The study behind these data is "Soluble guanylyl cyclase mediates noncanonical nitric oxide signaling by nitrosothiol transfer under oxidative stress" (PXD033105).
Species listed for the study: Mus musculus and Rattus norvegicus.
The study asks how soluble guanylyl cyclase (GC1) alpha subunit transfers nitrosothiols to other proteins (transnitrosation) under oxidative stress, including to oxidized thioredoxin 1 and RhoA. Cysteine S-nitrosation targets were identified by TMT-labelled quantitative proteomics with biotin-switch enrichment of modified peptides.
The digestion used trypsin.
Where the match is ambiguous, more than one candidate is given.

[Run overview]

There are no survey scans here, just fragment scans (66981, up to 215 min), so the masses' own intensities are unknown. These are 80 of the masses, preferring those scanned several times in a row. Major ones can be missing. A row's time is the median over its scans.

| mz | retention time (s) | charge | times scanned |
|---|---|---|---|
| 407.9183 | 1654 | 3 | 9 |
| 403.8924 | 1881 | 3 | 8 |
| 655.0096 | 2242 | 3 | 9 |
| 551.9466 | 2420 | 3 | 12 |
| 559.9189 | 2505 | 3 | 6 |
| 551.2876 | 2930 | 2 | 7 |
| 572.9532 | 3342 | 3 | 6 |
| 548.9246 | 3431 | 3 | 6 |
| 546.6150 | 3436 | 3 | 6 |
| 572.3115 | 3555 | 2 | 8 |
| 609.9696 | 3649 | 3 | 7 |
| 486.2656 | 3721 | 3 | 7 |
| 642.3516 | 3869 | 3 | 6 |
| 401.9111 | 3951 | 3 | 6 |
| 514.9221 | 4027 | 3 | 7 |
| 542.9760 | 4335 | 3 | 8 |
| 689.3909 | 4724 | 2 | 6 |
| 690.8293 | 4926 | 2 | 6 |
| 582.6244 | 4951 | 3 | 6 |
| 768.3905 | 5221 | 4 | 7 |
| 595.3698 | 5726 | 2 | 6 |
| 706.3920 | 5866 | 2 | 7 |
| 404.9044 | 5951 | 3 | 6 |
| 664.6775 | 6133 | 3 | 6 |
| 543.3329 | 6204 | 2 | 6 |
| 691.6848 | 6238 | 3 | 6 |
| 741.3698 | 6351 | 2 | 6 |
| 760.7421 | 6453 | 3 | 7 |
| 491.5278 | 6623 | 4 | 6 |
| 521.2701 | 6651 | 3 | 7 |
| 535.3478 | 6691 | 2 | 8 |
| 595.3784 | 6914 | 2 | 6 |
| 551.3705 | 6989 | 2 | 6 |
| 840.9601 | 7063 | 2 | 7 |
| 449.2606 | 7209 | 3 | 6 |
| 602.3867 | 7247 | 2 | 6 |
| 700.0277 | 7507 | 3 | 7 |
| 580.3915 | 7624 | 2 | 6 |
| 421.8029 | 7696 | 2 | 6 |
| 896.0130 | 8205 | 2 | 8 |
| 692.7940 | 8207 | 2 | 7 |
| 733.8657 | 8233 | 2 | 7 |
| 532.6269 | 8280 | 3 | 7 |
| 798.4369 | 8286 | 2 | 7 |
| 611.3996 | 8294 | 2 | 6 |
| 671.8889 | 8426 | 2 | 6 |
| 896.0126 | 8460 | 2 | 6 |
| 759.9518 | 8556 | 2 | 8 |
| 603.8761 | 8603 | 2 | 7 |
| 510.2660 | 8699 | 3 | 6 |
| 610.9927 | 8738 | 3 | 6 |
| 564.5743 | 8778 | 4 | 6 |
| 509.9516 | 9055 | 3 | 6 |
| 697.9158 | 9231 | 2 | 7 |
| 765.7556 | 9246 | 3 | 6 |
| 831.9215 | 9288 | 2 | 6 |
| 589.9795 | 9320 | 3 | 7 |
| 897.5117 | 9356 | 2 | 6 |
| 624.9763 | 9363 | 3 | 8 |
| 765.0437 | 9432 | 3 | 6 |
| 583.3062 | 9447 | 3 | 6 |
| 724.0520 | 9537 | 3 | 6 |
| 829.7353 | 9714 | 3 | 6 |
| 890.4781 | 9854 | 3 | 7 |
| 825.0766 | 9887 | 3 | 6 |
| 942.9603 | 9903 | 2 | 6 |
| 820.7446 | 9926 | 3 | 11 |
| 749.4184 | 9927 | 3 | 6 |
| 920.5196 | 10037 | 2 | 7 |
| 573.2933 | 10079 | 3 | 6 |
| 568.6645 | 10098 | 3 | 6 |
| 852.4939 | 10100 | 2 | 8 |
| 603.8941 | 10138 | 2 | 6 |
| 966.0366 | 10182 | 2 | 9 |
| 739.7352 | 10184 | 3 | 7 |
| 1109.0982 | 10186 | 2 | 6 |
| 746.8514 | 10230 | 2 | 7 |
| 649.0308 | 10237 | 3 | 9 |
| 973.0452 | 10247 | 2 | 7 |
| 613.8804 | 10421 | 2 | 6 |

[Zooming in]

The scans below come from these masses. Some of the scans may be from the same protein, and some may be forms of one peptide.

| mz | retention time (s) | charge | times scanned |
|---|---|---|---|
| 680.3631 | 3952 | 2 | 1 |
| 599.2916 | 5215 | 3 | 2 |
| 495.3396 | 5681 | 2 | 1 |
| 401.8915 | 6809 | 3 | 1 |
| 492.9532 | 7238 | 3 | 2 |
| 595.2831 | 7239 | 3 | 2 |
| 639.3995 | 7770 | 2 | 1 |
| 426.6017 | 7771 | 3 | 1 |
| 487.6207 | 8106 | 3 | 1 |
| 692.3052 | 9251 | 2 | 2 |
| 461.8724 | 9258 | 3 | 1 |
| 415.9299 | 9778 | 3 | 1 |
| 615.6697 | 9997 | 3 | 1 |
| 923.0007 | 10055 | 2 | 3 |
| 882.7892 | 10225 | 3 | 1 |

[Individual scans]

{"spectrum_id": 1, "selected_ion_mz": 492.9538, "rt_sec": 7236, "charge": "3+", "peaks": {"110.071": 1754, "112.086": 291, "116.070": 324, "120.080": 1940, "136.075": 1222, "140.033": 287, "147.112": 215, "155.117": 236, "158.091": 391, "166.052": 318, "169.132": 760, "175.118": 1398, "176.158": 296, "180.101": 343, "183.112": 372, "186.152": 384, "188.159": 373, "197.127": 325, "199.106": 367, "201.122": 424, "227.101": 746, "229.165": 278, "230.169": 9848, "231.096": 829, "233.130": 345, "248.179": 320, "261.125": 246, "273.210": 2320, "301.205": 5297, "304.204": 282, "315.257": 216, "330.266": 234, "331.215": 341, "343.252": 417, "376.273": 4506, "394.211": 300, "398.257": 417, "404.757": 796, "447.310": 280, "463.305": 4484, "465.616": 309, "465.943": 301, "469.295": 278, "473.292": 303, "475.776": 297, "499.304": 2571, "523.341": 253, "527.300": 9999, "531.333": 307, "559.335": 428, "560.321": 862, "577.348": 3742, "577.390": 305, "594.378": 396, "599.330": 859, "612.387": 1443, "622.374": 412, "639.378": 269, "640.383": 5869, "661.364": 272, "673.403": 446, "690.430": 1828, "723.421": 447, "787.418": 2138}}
Peak annotations:
376.273,y1
463.305,y2
577.348,y3
690.430,y4
475.776,y6++
301.205,b1
398.257,b2
527.300,b3
640.383,b4
787.418,b5
559.335,y3-H2O
560.321,y3-NH3
673.403,y4-NH3
622.374,b4-H2O
723.421,b5-CH4SO
273.210,a1
499.304,a3
612.387,a4
199.106,internal PE-CO
227.101,internal PE
233.130,internal IM(ox)-CO
261.125,internal IM(ox)
230.169,whole tag
Candidate: (tmt)-APEIM(ox)LNSK(tmt)
Posterior probability: 0.99

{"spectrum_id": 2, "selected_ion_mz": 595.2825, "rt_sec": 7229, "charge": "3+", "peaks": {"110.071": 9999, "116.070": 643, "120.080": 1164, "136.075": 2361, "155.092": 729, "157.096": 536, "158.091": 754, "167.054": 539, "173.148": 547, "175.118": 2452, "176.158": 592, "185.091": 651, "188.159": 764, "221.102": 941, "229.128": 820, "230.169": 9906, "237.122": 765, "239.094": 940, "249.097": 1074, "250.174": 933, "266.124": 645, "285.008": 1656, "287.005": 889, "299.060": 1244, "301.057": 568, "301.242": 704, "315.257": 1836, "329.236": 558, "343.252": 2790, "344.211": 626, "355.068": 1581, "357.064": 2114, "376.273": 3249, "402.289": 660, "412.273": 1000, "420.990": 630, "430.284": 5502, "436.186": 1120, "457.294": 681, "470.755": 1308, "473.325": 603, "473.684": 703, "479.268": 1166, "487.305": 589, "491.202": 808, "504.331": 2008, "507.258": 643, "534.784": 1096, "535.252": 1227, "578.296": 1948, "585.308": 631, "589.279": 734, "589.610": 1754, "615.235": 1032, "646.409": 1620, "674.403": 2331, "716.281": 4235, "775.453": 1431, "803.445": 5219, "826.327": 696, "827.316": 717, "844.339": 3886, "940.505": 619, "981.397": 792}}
Peak annotations:
175.118,y1
615.235,y4
716.281,y5
844.339,y6
981.397,y7
491.202,y7++
343.252,b1
430.284,b2
674.403,b4
803.445,b5
940.505,b6
470.755,b6++
534.784,b7++
585.308,b8++
158.091,y1-NH3
826.327,y6-H2O
827.316,y6-NH3
412.273,b2-H2O
315.257,a1
402.289,a2
646.409,a4
775.453,a5
589.279,p-H2O+++
589.610,p-NH3+++
157.096,internal SP-CO
185.091,internal SP
266.124,internal HQ
110.071,H immonium
120.080,F immonium
136.075,Y immonium
230.169,whole tag
Candidate: (tmt)-ISPFEHQTYC(mmts)QR
Posterior probability: 0.99

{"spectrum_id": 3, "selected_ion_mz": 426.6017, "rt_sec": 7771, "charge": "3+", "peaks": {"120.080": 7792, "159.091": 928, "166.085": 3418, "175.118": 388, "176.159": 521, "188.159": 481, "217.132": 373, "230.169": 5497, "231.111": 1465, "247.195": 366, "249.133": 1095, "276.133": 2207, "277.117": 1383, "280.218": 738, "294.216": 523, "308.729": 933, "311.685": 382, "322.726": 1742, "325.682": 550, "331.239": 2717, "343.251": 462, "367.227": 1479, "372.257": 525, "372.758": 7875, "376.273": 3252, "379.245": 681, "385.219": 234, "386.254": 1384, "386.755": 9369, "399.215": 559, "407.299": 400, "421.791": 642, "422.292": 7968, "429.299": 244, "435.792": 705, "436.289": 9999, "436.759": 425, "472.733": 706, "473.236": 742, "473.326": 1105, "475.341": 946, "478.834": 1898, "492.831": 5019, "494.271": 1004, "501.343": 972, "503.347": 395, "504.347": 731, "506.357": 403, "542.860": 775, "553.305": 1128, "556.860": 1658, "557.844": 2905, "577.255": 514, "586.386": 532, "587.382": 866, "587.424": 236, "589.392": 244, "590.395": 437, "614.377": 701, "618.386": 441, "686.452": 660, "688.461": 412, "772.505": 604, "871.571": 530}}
Peak annotations:
166.085,y1
587.424,b1
294.216,b1++
322.726,b2++
772.505,b3
386.755,b3++
871.571,b4
436.289,b4++
492.831,b5++
556.860,b6++
276.133,y2-H2O
277.117,y2-NH3
120.080,F immonium
230.169,whole tag
Candidate: (tmt)-K(tmt)GQVIQF
Posterior probability: 0.99

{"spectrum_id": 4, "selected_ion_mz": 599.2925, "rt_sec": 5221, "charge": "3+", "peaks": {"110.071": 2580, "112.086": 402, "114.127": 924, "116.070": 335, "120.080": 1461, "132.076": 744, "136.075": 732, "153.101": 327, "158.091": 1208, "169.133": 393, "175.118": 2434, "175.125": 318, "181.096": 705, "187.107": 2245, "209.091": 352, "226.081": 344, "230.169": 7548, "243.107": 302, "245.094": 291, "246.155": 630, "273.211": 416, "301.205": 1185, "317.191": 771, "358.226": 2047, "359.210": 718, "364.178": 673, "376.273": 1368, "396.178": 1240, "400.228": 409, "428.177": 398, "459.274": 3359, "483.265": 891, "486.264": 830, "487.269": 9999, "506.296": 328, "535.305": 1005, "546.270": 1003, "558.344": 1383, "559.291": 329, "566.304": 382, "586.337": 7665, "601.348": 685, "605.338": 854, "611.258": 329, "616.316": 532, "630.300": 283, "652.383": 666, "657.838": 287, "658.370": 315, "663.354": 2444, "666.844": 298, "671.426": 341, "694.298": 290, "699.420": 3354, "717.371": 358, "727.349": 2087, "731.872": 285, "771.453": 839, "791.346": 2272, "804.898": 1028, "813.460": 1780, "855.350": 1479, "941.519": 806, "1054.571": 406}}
Peak annotations: nothing assigned
Candidate: no confident match

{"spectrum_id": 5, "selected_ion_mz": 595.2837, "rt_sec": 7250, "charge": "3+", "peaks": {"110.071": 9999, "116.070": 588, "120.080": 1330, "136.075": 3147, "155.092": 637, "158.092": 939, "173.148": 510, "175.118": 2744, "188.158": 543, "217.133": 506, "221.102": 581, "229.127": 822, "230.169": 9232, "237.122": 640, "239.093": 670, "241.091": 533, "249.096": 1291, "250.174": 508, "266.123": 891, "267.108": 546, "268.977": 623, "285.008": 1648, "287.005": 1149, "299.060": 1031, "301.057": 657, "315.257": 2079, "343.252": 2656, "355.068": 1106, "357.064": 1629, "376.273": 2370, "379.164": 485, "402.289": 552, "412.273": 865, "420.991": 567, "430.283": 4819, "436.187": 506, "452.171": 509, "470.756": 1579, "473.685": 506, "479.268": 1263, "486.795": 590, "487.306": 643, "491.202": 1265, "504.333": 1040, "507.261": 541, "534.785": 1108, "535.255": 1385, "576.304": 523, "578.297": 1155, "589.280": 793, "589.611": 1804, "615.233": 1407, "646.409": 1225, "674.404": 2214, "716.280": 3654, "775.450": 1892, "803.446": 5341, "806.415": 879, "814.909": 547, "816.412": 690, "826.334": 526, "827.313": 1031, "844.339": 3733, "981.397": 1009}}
The same precursor as scan 2 and at about the same time. Shared peaks include that scan's b6++, b7++, y1, y4, y5, y6, y7 and y7++.
Peak annotations:
175.118,y1
452.171,y3
615.233,y4
716.280,y5
844.339,y6
981.397,y7
491.202,y7++
343.252,b1
430.283,b2
674.404,b4
803.446,b5
470.756,b6++
534.785,b7++
158.092,y1-NH3
826.334,y6-H2O
827.313,y6-NH3
412.273,b2-H2O
576.304,b8-H2O++
315.257,a1
402.289,a2
646.409,a4
775.450,a5
589.280,p-H2O+++
589.611,p-NH3+++
249.096,internal EH-H2O
266.123,internal HQ
267.108,internal EH
110.071,H immonium
120.080,F immonium
136.075,Y immonium
230.169,whole tag
Candidate: (tmt)-ISPFEHQTYC(mmts)QR
Posterior probability: 0.99

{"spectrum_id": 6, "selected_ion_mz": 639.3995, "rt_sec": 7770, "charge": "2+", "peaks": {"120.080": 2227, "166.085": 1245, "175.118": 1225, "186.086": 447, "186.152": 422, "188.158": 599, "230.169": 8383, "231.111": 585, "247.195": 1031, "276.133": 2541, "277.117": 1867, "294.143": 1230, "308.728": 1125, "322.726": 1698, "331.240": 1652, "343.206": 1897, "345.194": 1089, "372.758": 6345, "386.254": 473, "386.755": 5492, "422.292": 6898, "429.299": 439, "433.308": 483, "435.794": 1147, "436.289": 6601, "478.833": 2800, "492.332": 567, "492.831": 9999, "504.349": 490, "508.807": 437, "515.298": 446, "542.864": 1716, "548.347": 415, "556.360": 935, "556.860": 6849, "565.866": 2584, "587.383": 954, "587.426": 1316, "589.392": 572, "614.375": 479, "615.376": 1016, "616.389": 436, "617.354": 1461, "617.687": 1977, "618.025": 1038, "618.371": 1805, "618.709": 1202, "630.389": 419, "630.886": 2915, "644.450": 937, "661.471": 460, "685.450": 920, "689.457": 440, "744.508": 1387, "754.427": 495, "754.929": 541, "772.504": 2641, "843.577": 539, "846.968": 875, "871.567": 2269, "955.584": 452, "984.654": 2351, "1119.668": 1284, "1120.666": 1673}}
The same neutral mass as scan 3, in a different charge state and at about the same time. The peaks in common include scan 3's b1, b3, b4, b4++, b5++, b6++ and y1.
Peak annotations:
166.085,y1
294.143,y2
587.426,b1
644.450,b2
772.504,b3
871.567,b4
436.289,b4++
984.654,b5
492.831,b5++
556.860,b6++
276.133,y2-H2O
277.117,y2-NH3
548.347,b6-NH3++
744.508,a3
843.577,a4
630.389,p-H2O++
630.886,p-NH3++
120.080,F immonium
230.169,whole tag
Candidate: (tmt)-K(tmt)GQVIQF
Posterior probability: 0.99

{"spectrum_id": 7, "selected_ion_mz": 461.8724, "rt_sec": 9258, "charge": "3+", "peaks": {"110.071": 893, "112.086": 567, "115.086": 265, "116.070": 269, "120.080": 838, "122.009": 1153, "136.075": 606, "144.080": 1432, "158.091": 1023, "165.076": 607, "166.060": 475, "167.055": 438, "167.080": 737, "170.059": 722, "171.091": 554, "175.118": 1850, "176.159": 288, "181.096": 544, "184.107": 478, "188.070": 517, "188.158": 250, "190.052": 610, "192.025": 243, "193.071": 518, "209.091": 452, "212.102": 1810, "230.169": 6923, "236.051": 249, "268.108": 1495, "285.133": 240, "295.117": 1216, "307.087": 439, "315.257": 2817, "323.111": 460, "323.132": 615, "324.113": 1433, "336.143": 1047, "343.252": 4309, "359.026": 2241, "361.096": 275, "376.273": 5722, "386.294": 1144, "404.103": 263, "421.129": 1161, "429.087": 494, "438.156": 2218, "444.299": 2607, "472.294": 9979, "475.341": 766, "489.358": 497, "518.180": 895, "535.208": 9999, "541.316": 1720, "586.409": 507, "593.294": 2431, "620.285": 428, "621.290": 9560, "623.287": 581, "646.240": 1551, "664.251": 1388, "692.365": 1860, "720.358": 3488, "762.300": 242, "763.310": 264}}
Peak annotations:
175.118,y1
324.113,y2
438.156,y3
535.208,y4
268.108,y4++
664.251,y5
343.252,b1
472.294,b2
621.290,b3
720.358,b4
158.091,y1-NH3
307.087,y2-NH3
421.129,y3-NH3
518.180,y4-NH3
646.240,y5-H2O
315.257,a1
444.299,a2
593.294,a3
692.365,a4
184.107,internal PN-CO
212.102,internal PN
361.096,internal PNC(mmts)
112.086,R-NH3 immonium
230.169,whole tag
Candidate: (tmt)-LEC(mmts)VEPNC(mmts)R
Posterior probability: 0.99

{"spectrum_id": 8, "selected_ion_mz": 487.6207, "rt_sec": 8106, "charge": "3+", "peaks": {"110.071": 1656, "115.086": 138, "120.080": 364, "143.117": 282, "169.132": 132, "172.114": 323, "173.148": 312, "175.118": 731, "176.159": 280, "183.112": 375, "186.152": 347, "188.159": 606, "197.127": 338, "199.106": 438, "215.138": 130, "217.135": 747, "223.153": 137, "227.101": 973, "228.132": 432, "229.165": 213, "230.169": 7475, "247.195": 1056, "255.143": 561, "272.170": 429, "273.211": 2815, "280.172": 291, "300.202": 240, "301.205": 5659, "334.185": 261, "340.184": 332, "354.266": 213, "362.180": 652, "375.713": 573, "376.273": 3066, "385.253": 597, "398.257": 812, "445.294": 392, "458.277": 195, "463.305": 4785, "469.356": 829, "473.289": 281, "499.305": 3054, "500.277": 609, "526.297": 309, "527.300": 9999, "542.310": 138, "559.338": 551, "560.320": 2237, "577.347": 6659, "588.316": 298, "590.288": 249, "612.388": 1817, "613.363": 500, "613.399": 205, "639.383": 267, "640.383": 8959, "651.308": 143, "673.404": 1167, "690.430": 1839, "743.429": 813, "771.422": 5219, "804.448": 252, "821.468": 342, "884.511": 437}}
Relative to scan 1, this peptide measures about 16.00 Da lighter. Recurring here: that scan's b1, b2, b3, b4, y1, y2, y3 and y4. Shifted by that mass: scan 1's b5 to 771.422.
Peak annotations:
376.273,y1
463.305,y2
577.347,y3
690.430,y4
821.468,y5
301.205,b1
398.257,b2
527.300,b3
640.383,b4
771.422,b5
884.511,b6
445.294,y2-H2O
223.153,y2-H2O++
559.338,y3-H2O
560.320,y3-NH3
280.172,y3-H2O++
673.404,y4-NH3
804.448,y5-NH3
273.211,a1
499.305,a3
612.388,a4
743.429,a5
199.106,internal PE-CO
227.101,internal PE
228.132,internal LN
340.184,internal PEI
230.169,whole tag
Candidate: (tmt)-APEIMLNSK(tmt)
Posterior probability: 0.99

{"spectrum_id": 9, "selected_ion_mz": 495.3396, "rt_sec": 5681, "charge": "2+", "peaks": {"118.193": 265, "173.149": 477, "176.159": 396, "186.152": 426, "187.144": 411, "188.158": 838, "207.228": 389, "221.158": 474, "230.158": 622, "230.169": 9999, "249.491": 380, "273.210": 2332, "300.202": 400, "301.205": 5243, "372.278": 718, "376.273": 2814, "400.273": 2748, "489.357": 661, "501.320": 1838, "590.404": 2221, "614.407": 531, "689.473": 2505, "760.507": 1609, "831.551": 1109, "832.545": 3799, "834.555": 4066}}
Peak annotations: nothing assigned
Candidate: unidentified

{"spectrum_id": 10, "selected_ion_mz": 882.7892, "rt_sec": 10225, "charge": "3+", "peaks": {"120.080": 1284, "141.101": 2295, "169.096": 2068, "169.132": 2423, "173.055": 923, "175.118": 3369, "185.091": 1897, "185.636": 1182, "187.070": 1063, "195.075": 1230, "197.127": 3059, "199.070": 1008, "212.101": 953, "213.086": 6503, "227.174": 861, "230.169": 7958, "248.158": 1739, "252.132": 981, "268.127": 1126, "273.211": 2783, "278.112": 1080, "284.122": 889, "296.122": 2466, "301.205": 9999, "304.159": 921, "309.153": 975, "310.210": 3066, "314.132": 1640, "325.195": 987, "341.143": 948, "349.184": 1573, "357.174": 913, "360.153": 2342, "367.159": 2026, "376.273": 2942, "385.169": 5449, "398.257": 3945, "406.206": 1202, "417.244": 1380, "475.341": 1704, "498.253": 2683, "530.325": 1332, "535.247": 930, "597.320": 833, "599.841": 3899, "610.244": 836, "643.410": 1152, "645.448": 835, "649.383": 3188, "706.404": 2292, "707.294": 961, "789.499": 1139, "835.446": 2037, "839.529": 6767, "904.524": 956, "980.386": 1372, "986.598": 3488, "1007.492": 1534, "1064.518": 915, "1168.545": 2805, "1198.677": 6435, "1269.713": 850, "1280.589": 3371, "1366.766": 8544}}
Peak annotations:
175.118,y1
304.159,y2
417.244,y3
530.325,y4
643.410,y5
839.529,y7
986.598,y8
1198.677,y10
599.841,y10++
1269.713,y11
1366.766,y12
301.205,b1
398.257,b2
649.383,b5
706.404,b6
835.446,b7
1007.492,b9
1064.518,b10
1280.589,b12
273.211,a1
141.101,internal PA-CO
169.096,internal PA
169.132,internal PV-CO
173.055,internal GD
185.091,internal PD-CO
187.070,internal GE
197.127,internal PV
212.101,internal PGG
213.086,internal PD
227.174,internal LL
252.132,internal PPG
284.122,internal APD
296.122,internal SEP-H2O
309.153,internal PPGG
310.210,internal PVL
314.132,internal SEP
341.143,internal PGGE
349.184,internal PPPG
360.153,internal PDF
385.169,internal SEPA
406.206,internal PPPGG
535.247,internal PPPGGE
120.080,F immonium
230.169,whole tag
Candidate: (tmt)-APPPGGEGDGSEPAPDFPVLLLER
Posterior probability: 0.99

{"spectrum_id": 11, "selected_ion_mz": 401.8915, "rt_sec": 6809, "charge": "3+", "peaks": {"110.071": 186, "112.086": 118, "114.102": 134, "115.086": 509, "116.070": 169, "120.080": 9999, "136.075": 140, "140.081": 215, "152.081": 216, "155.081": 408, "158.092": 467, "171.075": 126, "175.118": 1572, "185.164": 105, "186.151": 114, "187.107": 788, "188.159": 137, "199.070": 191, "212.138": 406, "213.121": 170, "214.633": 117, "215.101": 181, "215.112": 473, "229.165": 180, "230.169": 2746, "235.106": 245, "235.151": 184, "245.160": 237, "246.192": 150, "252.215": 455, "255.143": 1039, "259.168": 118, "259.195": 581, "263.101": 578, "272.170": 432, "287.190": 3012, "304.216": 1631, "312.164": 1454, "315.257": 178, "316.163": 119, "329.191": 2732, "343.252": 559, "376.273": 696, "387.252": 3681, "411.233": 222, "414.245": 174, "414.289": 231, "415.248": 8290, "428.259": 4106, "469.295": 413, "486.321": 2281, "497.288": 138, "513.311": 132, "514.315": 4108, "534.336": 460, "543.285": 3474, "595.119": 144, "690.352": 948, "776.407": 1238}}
Peak annotations:
175.118,y1
272.170,y2
329.191,y3
428.259,y4
214.633,y4++
543.285,y5
690.352,y6
287.190,b1
415.248,b2
514.315,b3
776.407,b5
158.092,y1-NH3
255.143,y2-NH3
312.164,y3-NH3
411.233,y4-NH3
497.288,b3-NH3
259.195,a1
387.252,a2
486.321,a3
155.081,internal GP
187.107,internal DV-CO
215.101,internal DV
235.106,internal FD-CO
263.101,internal FD
112.086,R-NH3 immonium
120.080,F immonium
230.169,whole tag
Candidate: (tmt)-GQVFDVGPR
Posterior probability: 0.99

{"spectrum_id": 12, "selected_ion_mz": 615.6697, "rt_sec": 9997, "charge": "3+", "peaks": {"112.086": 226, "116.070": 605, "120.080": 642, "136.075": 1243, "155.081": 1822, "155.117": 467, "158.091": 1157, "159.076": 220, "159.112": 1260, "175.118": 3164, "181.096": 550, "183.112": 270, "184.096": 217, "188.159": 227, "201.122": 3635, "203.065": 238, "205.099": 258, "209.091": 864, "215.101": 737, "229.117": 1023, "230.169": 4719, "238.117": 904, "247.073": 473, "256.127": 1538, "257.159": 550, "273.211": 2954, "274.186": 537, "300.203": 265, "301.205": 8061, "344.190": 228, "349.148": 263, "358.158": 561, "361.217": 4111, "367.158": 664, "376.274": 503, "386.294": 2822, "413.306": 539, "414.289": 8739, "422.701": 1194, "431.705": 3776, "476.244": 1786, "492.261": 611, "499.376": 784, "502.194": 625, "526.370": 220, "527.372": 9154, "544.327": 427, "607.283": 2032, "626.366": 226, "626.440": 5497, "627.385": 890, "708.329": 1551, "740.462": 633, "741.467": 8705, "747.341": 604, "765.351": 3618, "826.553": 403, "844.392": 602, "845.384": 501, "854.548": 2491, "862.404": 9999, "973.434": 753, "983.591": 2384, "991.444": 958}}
Peak annotations:
175.118,y1
274.186,y2
361.217,y3
476.244,y4
607.283,y5
708.329,y6
765.351,y7
862.404,y8
431.705,y8++
991.444,y9
301.205,b1
414.289,b2
527.372,b3
626.440,b4
741.467,b5
854.548,b6
983.591,b7
158.091,y1-NH3
257.159,y2-NH3
344.190,y3-NH3
747.341,y7-H2O
844.392,y8-H2O
845.384,y8-NH3
422.701,y8-H2O++
973.434,y9-H2O
273.211,a1
386.294,a2
499.376,a3
826.553,a6
155.081,internal PG
159.076,internal GT
201.122,internal DL-CO
203.065,internal DS
215.101,internal VD
229.117,internal DL
238.117,internal PGT-H2O
247.073,internal MD
256.127,internal PGT
358.158,internal DLE
502.194,internal PGTMD
112.086,R-NH3 immonium
230.169,whole tag
Candidate: (tmt)-AILVDLEPGTMDSVR
Posterior probability: 0.99

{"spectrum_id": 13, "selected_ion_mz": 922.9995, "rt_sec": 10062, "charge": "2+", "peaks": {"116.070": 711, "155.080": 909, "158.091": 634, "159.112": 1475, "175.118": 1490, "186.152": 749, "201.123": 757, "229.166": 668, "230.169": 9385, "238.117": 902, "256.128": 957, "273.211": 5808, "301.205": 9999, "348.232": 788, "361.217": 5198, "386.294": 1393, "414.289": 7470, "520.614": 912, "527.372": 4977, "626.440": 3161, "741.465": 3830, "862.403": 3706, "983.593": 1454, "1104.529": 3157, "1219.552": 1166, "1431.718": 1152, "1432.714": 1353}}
The same neutral mass as scan 12, at another charge. Shared peaks include that scan's b2, b3, b4, b5, b7, y1, y3 and y8.
Peak annotations:
175.118,y1
361.217,y3
862.403,y8
1104.529,y10
1219.552,y11
1431.718,y13
301.205,b1
414.289,b2
527.372,b3
626.440,b4
741.465,b5
983.593,b7
158.091,y1-NH3
273.211,a1
386.294,a2
155.080,internal PG
238.117,internal PGT-H2O
256.128,internal PGT
230.169,whole tag
1432.714,y13 iso1
Candidate: (tmt)-AILVDLEPGTMDSVR
Posterior probability: 0.99

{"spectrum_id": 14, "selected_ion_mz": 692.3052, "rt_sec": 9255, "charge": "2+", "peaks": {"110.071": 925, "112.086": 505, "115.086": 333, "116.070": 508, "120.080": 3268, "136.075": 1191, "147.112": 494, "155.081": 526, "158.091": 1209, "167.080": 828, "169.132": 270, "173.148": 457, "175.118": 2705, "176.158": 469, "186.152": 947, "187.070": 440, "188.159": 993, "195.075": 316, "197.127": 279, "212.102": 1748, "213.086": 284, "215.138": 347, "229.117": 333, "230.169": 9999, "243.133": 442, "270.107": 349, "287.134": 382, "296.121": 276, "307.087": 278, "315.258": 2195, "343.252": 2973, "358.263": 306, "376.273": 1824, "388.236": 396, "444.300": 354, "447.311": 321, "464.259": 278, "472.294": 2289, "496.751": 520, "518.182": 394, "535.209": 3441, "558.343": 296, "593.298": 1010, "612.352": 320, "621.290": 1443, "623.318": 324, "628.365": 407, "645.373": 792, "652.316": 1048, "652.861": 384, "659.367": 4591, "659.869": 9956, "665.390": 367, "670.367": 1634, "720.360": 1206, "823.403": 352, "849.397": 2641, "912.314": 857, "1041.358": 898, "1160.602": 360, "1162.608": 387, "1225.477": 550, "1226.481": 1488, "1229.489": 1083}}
The same neutral mass as scan 7, in a different charge state and at about the same time. Recurring here: scan 7's b1, b2, b3, b4, y1 and y4.
Peak annotations:
175.118,y1
535.209,y4
912.314,y7
1041.358,y8
343.252,b1
472.294,b2
621.290,b3
720.360,b4
849.397,b5
158.091,y1-NH3
307.087,y2-NH3
518.182,y4-NH3
315.258,a1
444.300,a2
593.298,a3
112.086,R-NH3 immonium
230.169,whole tag
Candidate: (tmt)-LEC(mmts)VEPNC(mmts)R
Posterior probability: 0.99

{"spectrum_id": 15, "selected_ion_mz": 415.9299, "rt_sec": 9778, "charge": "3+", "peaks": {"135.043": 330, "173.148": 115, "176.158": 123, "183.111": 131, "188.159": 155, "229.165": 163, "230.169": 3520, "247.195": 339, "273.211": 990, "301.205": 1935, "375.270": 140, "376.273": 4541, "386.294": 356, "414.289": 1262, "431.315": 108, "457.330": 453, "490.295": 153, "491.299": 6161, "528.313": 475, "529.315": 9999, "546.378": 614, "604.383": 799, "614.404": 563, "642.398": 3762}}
Peak annotations:
376.273,y1
491.299,y2
604.383,y3
301.205,b1
414.289,b2
529.315,b3
642.398,b4
273.211,a1
386.294,a2
614.404,a4
230.169,whole tag
Candidate: (tmt)-ALDLLDK(tmt)
Posterior probability: 0.85
Other contenders: (tmt)-ALDLIDK(tmt) 0.15
The I/L forms fit the peaks equally well.

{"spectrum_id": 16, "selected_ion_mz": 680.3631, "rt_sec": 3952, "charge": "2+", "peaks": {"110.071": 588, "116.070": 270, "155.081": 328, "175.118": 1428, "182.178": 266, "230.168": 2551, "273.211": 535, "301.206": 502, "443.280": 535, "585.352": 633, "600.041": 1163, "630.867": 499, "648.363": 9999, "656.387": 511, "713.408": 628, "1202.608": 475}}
Peak annotations:
175.118,y1
301.206,b1
443.280,b3
585.352,b5
656.387,b6
713.408,b7
273.211,a1
648.363,p-CH4SO++
230.168,whole tag
Candidate: (tmt)-AAAAAAGPEM(ox)VR
Posterior probability: 0.99

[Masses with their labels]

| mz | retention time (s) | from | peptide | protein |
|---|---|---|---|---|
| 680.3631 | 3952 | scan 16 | (tmt)-AAAAAAGPEM(ox)VR | Mapk1 |
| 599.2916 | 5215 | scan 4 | unlabelled | - |
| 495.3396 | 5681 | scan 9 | unlabelled | - |
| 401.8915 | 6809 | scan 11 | (tmt)-GQVFDVGPR | Mapk1 |
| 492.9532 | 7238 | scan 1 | (tmt)-APEIM(ox)LNSK(tmt) | Mapk1 (or a close relative) |
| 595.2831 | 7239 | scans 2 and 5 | (tmt)-ISPFEHQTYC(mmts)QR | Mapk1 (or a close relative) |
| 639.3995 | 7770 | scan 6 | (tmt)-K(tmt)GQVIQF | Rpl36a |
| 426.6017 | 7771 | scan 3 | (tmt)-K(tmt)GQVIQF | Rpl36a |
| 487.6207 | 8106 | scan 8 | (tmt)-APEIMLNSK(tmt) | Mapk1 (or a close relative) |
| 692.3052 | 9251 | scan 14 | (tmt)-LEC(mmts)VEPNC(mmts)R | Rpl36a |
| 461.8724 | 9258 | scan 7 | (tmt)-LEC(mmts)VEPNC(mmts)R | Rpl36a |
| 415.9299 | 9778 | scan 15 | (tmt)-ALDLLDK(tmt) | Mapk1 (or a close relative) |
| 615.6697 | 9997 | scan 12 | (tmt)-AILVDLEPGTMDSVR | Tubb5 (or a close relative) |
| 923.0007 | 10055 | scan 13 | (tmt)-AILVDLEPGTMDSVR | Tubb5 (or a close relative) |
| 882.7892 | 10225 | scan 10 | (tmt)-APPPGGEGDGSEPAPDFPVLLLER | Pik3r2 |

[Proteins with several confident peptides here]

- Scans 1, 2, 5, 8, 11, 15 and 16: 5 peptides of Mitogen-activated protein kinase 1 (Mapk1, P63086, Rattus norvegicus). These scans cover residues 2-22, 54-65, 193-201 and 284-290 of its 358 residues. 3 of the peptides could also come from a close relative.
- Scans 3, 6, 7 and 14: 2 peptides of Large ribosomal subunit protein eL42 (Rpl36a, P83883, Rattus norvegicus). These scans cover residues 70-78 and 100-106 of its 106 residues.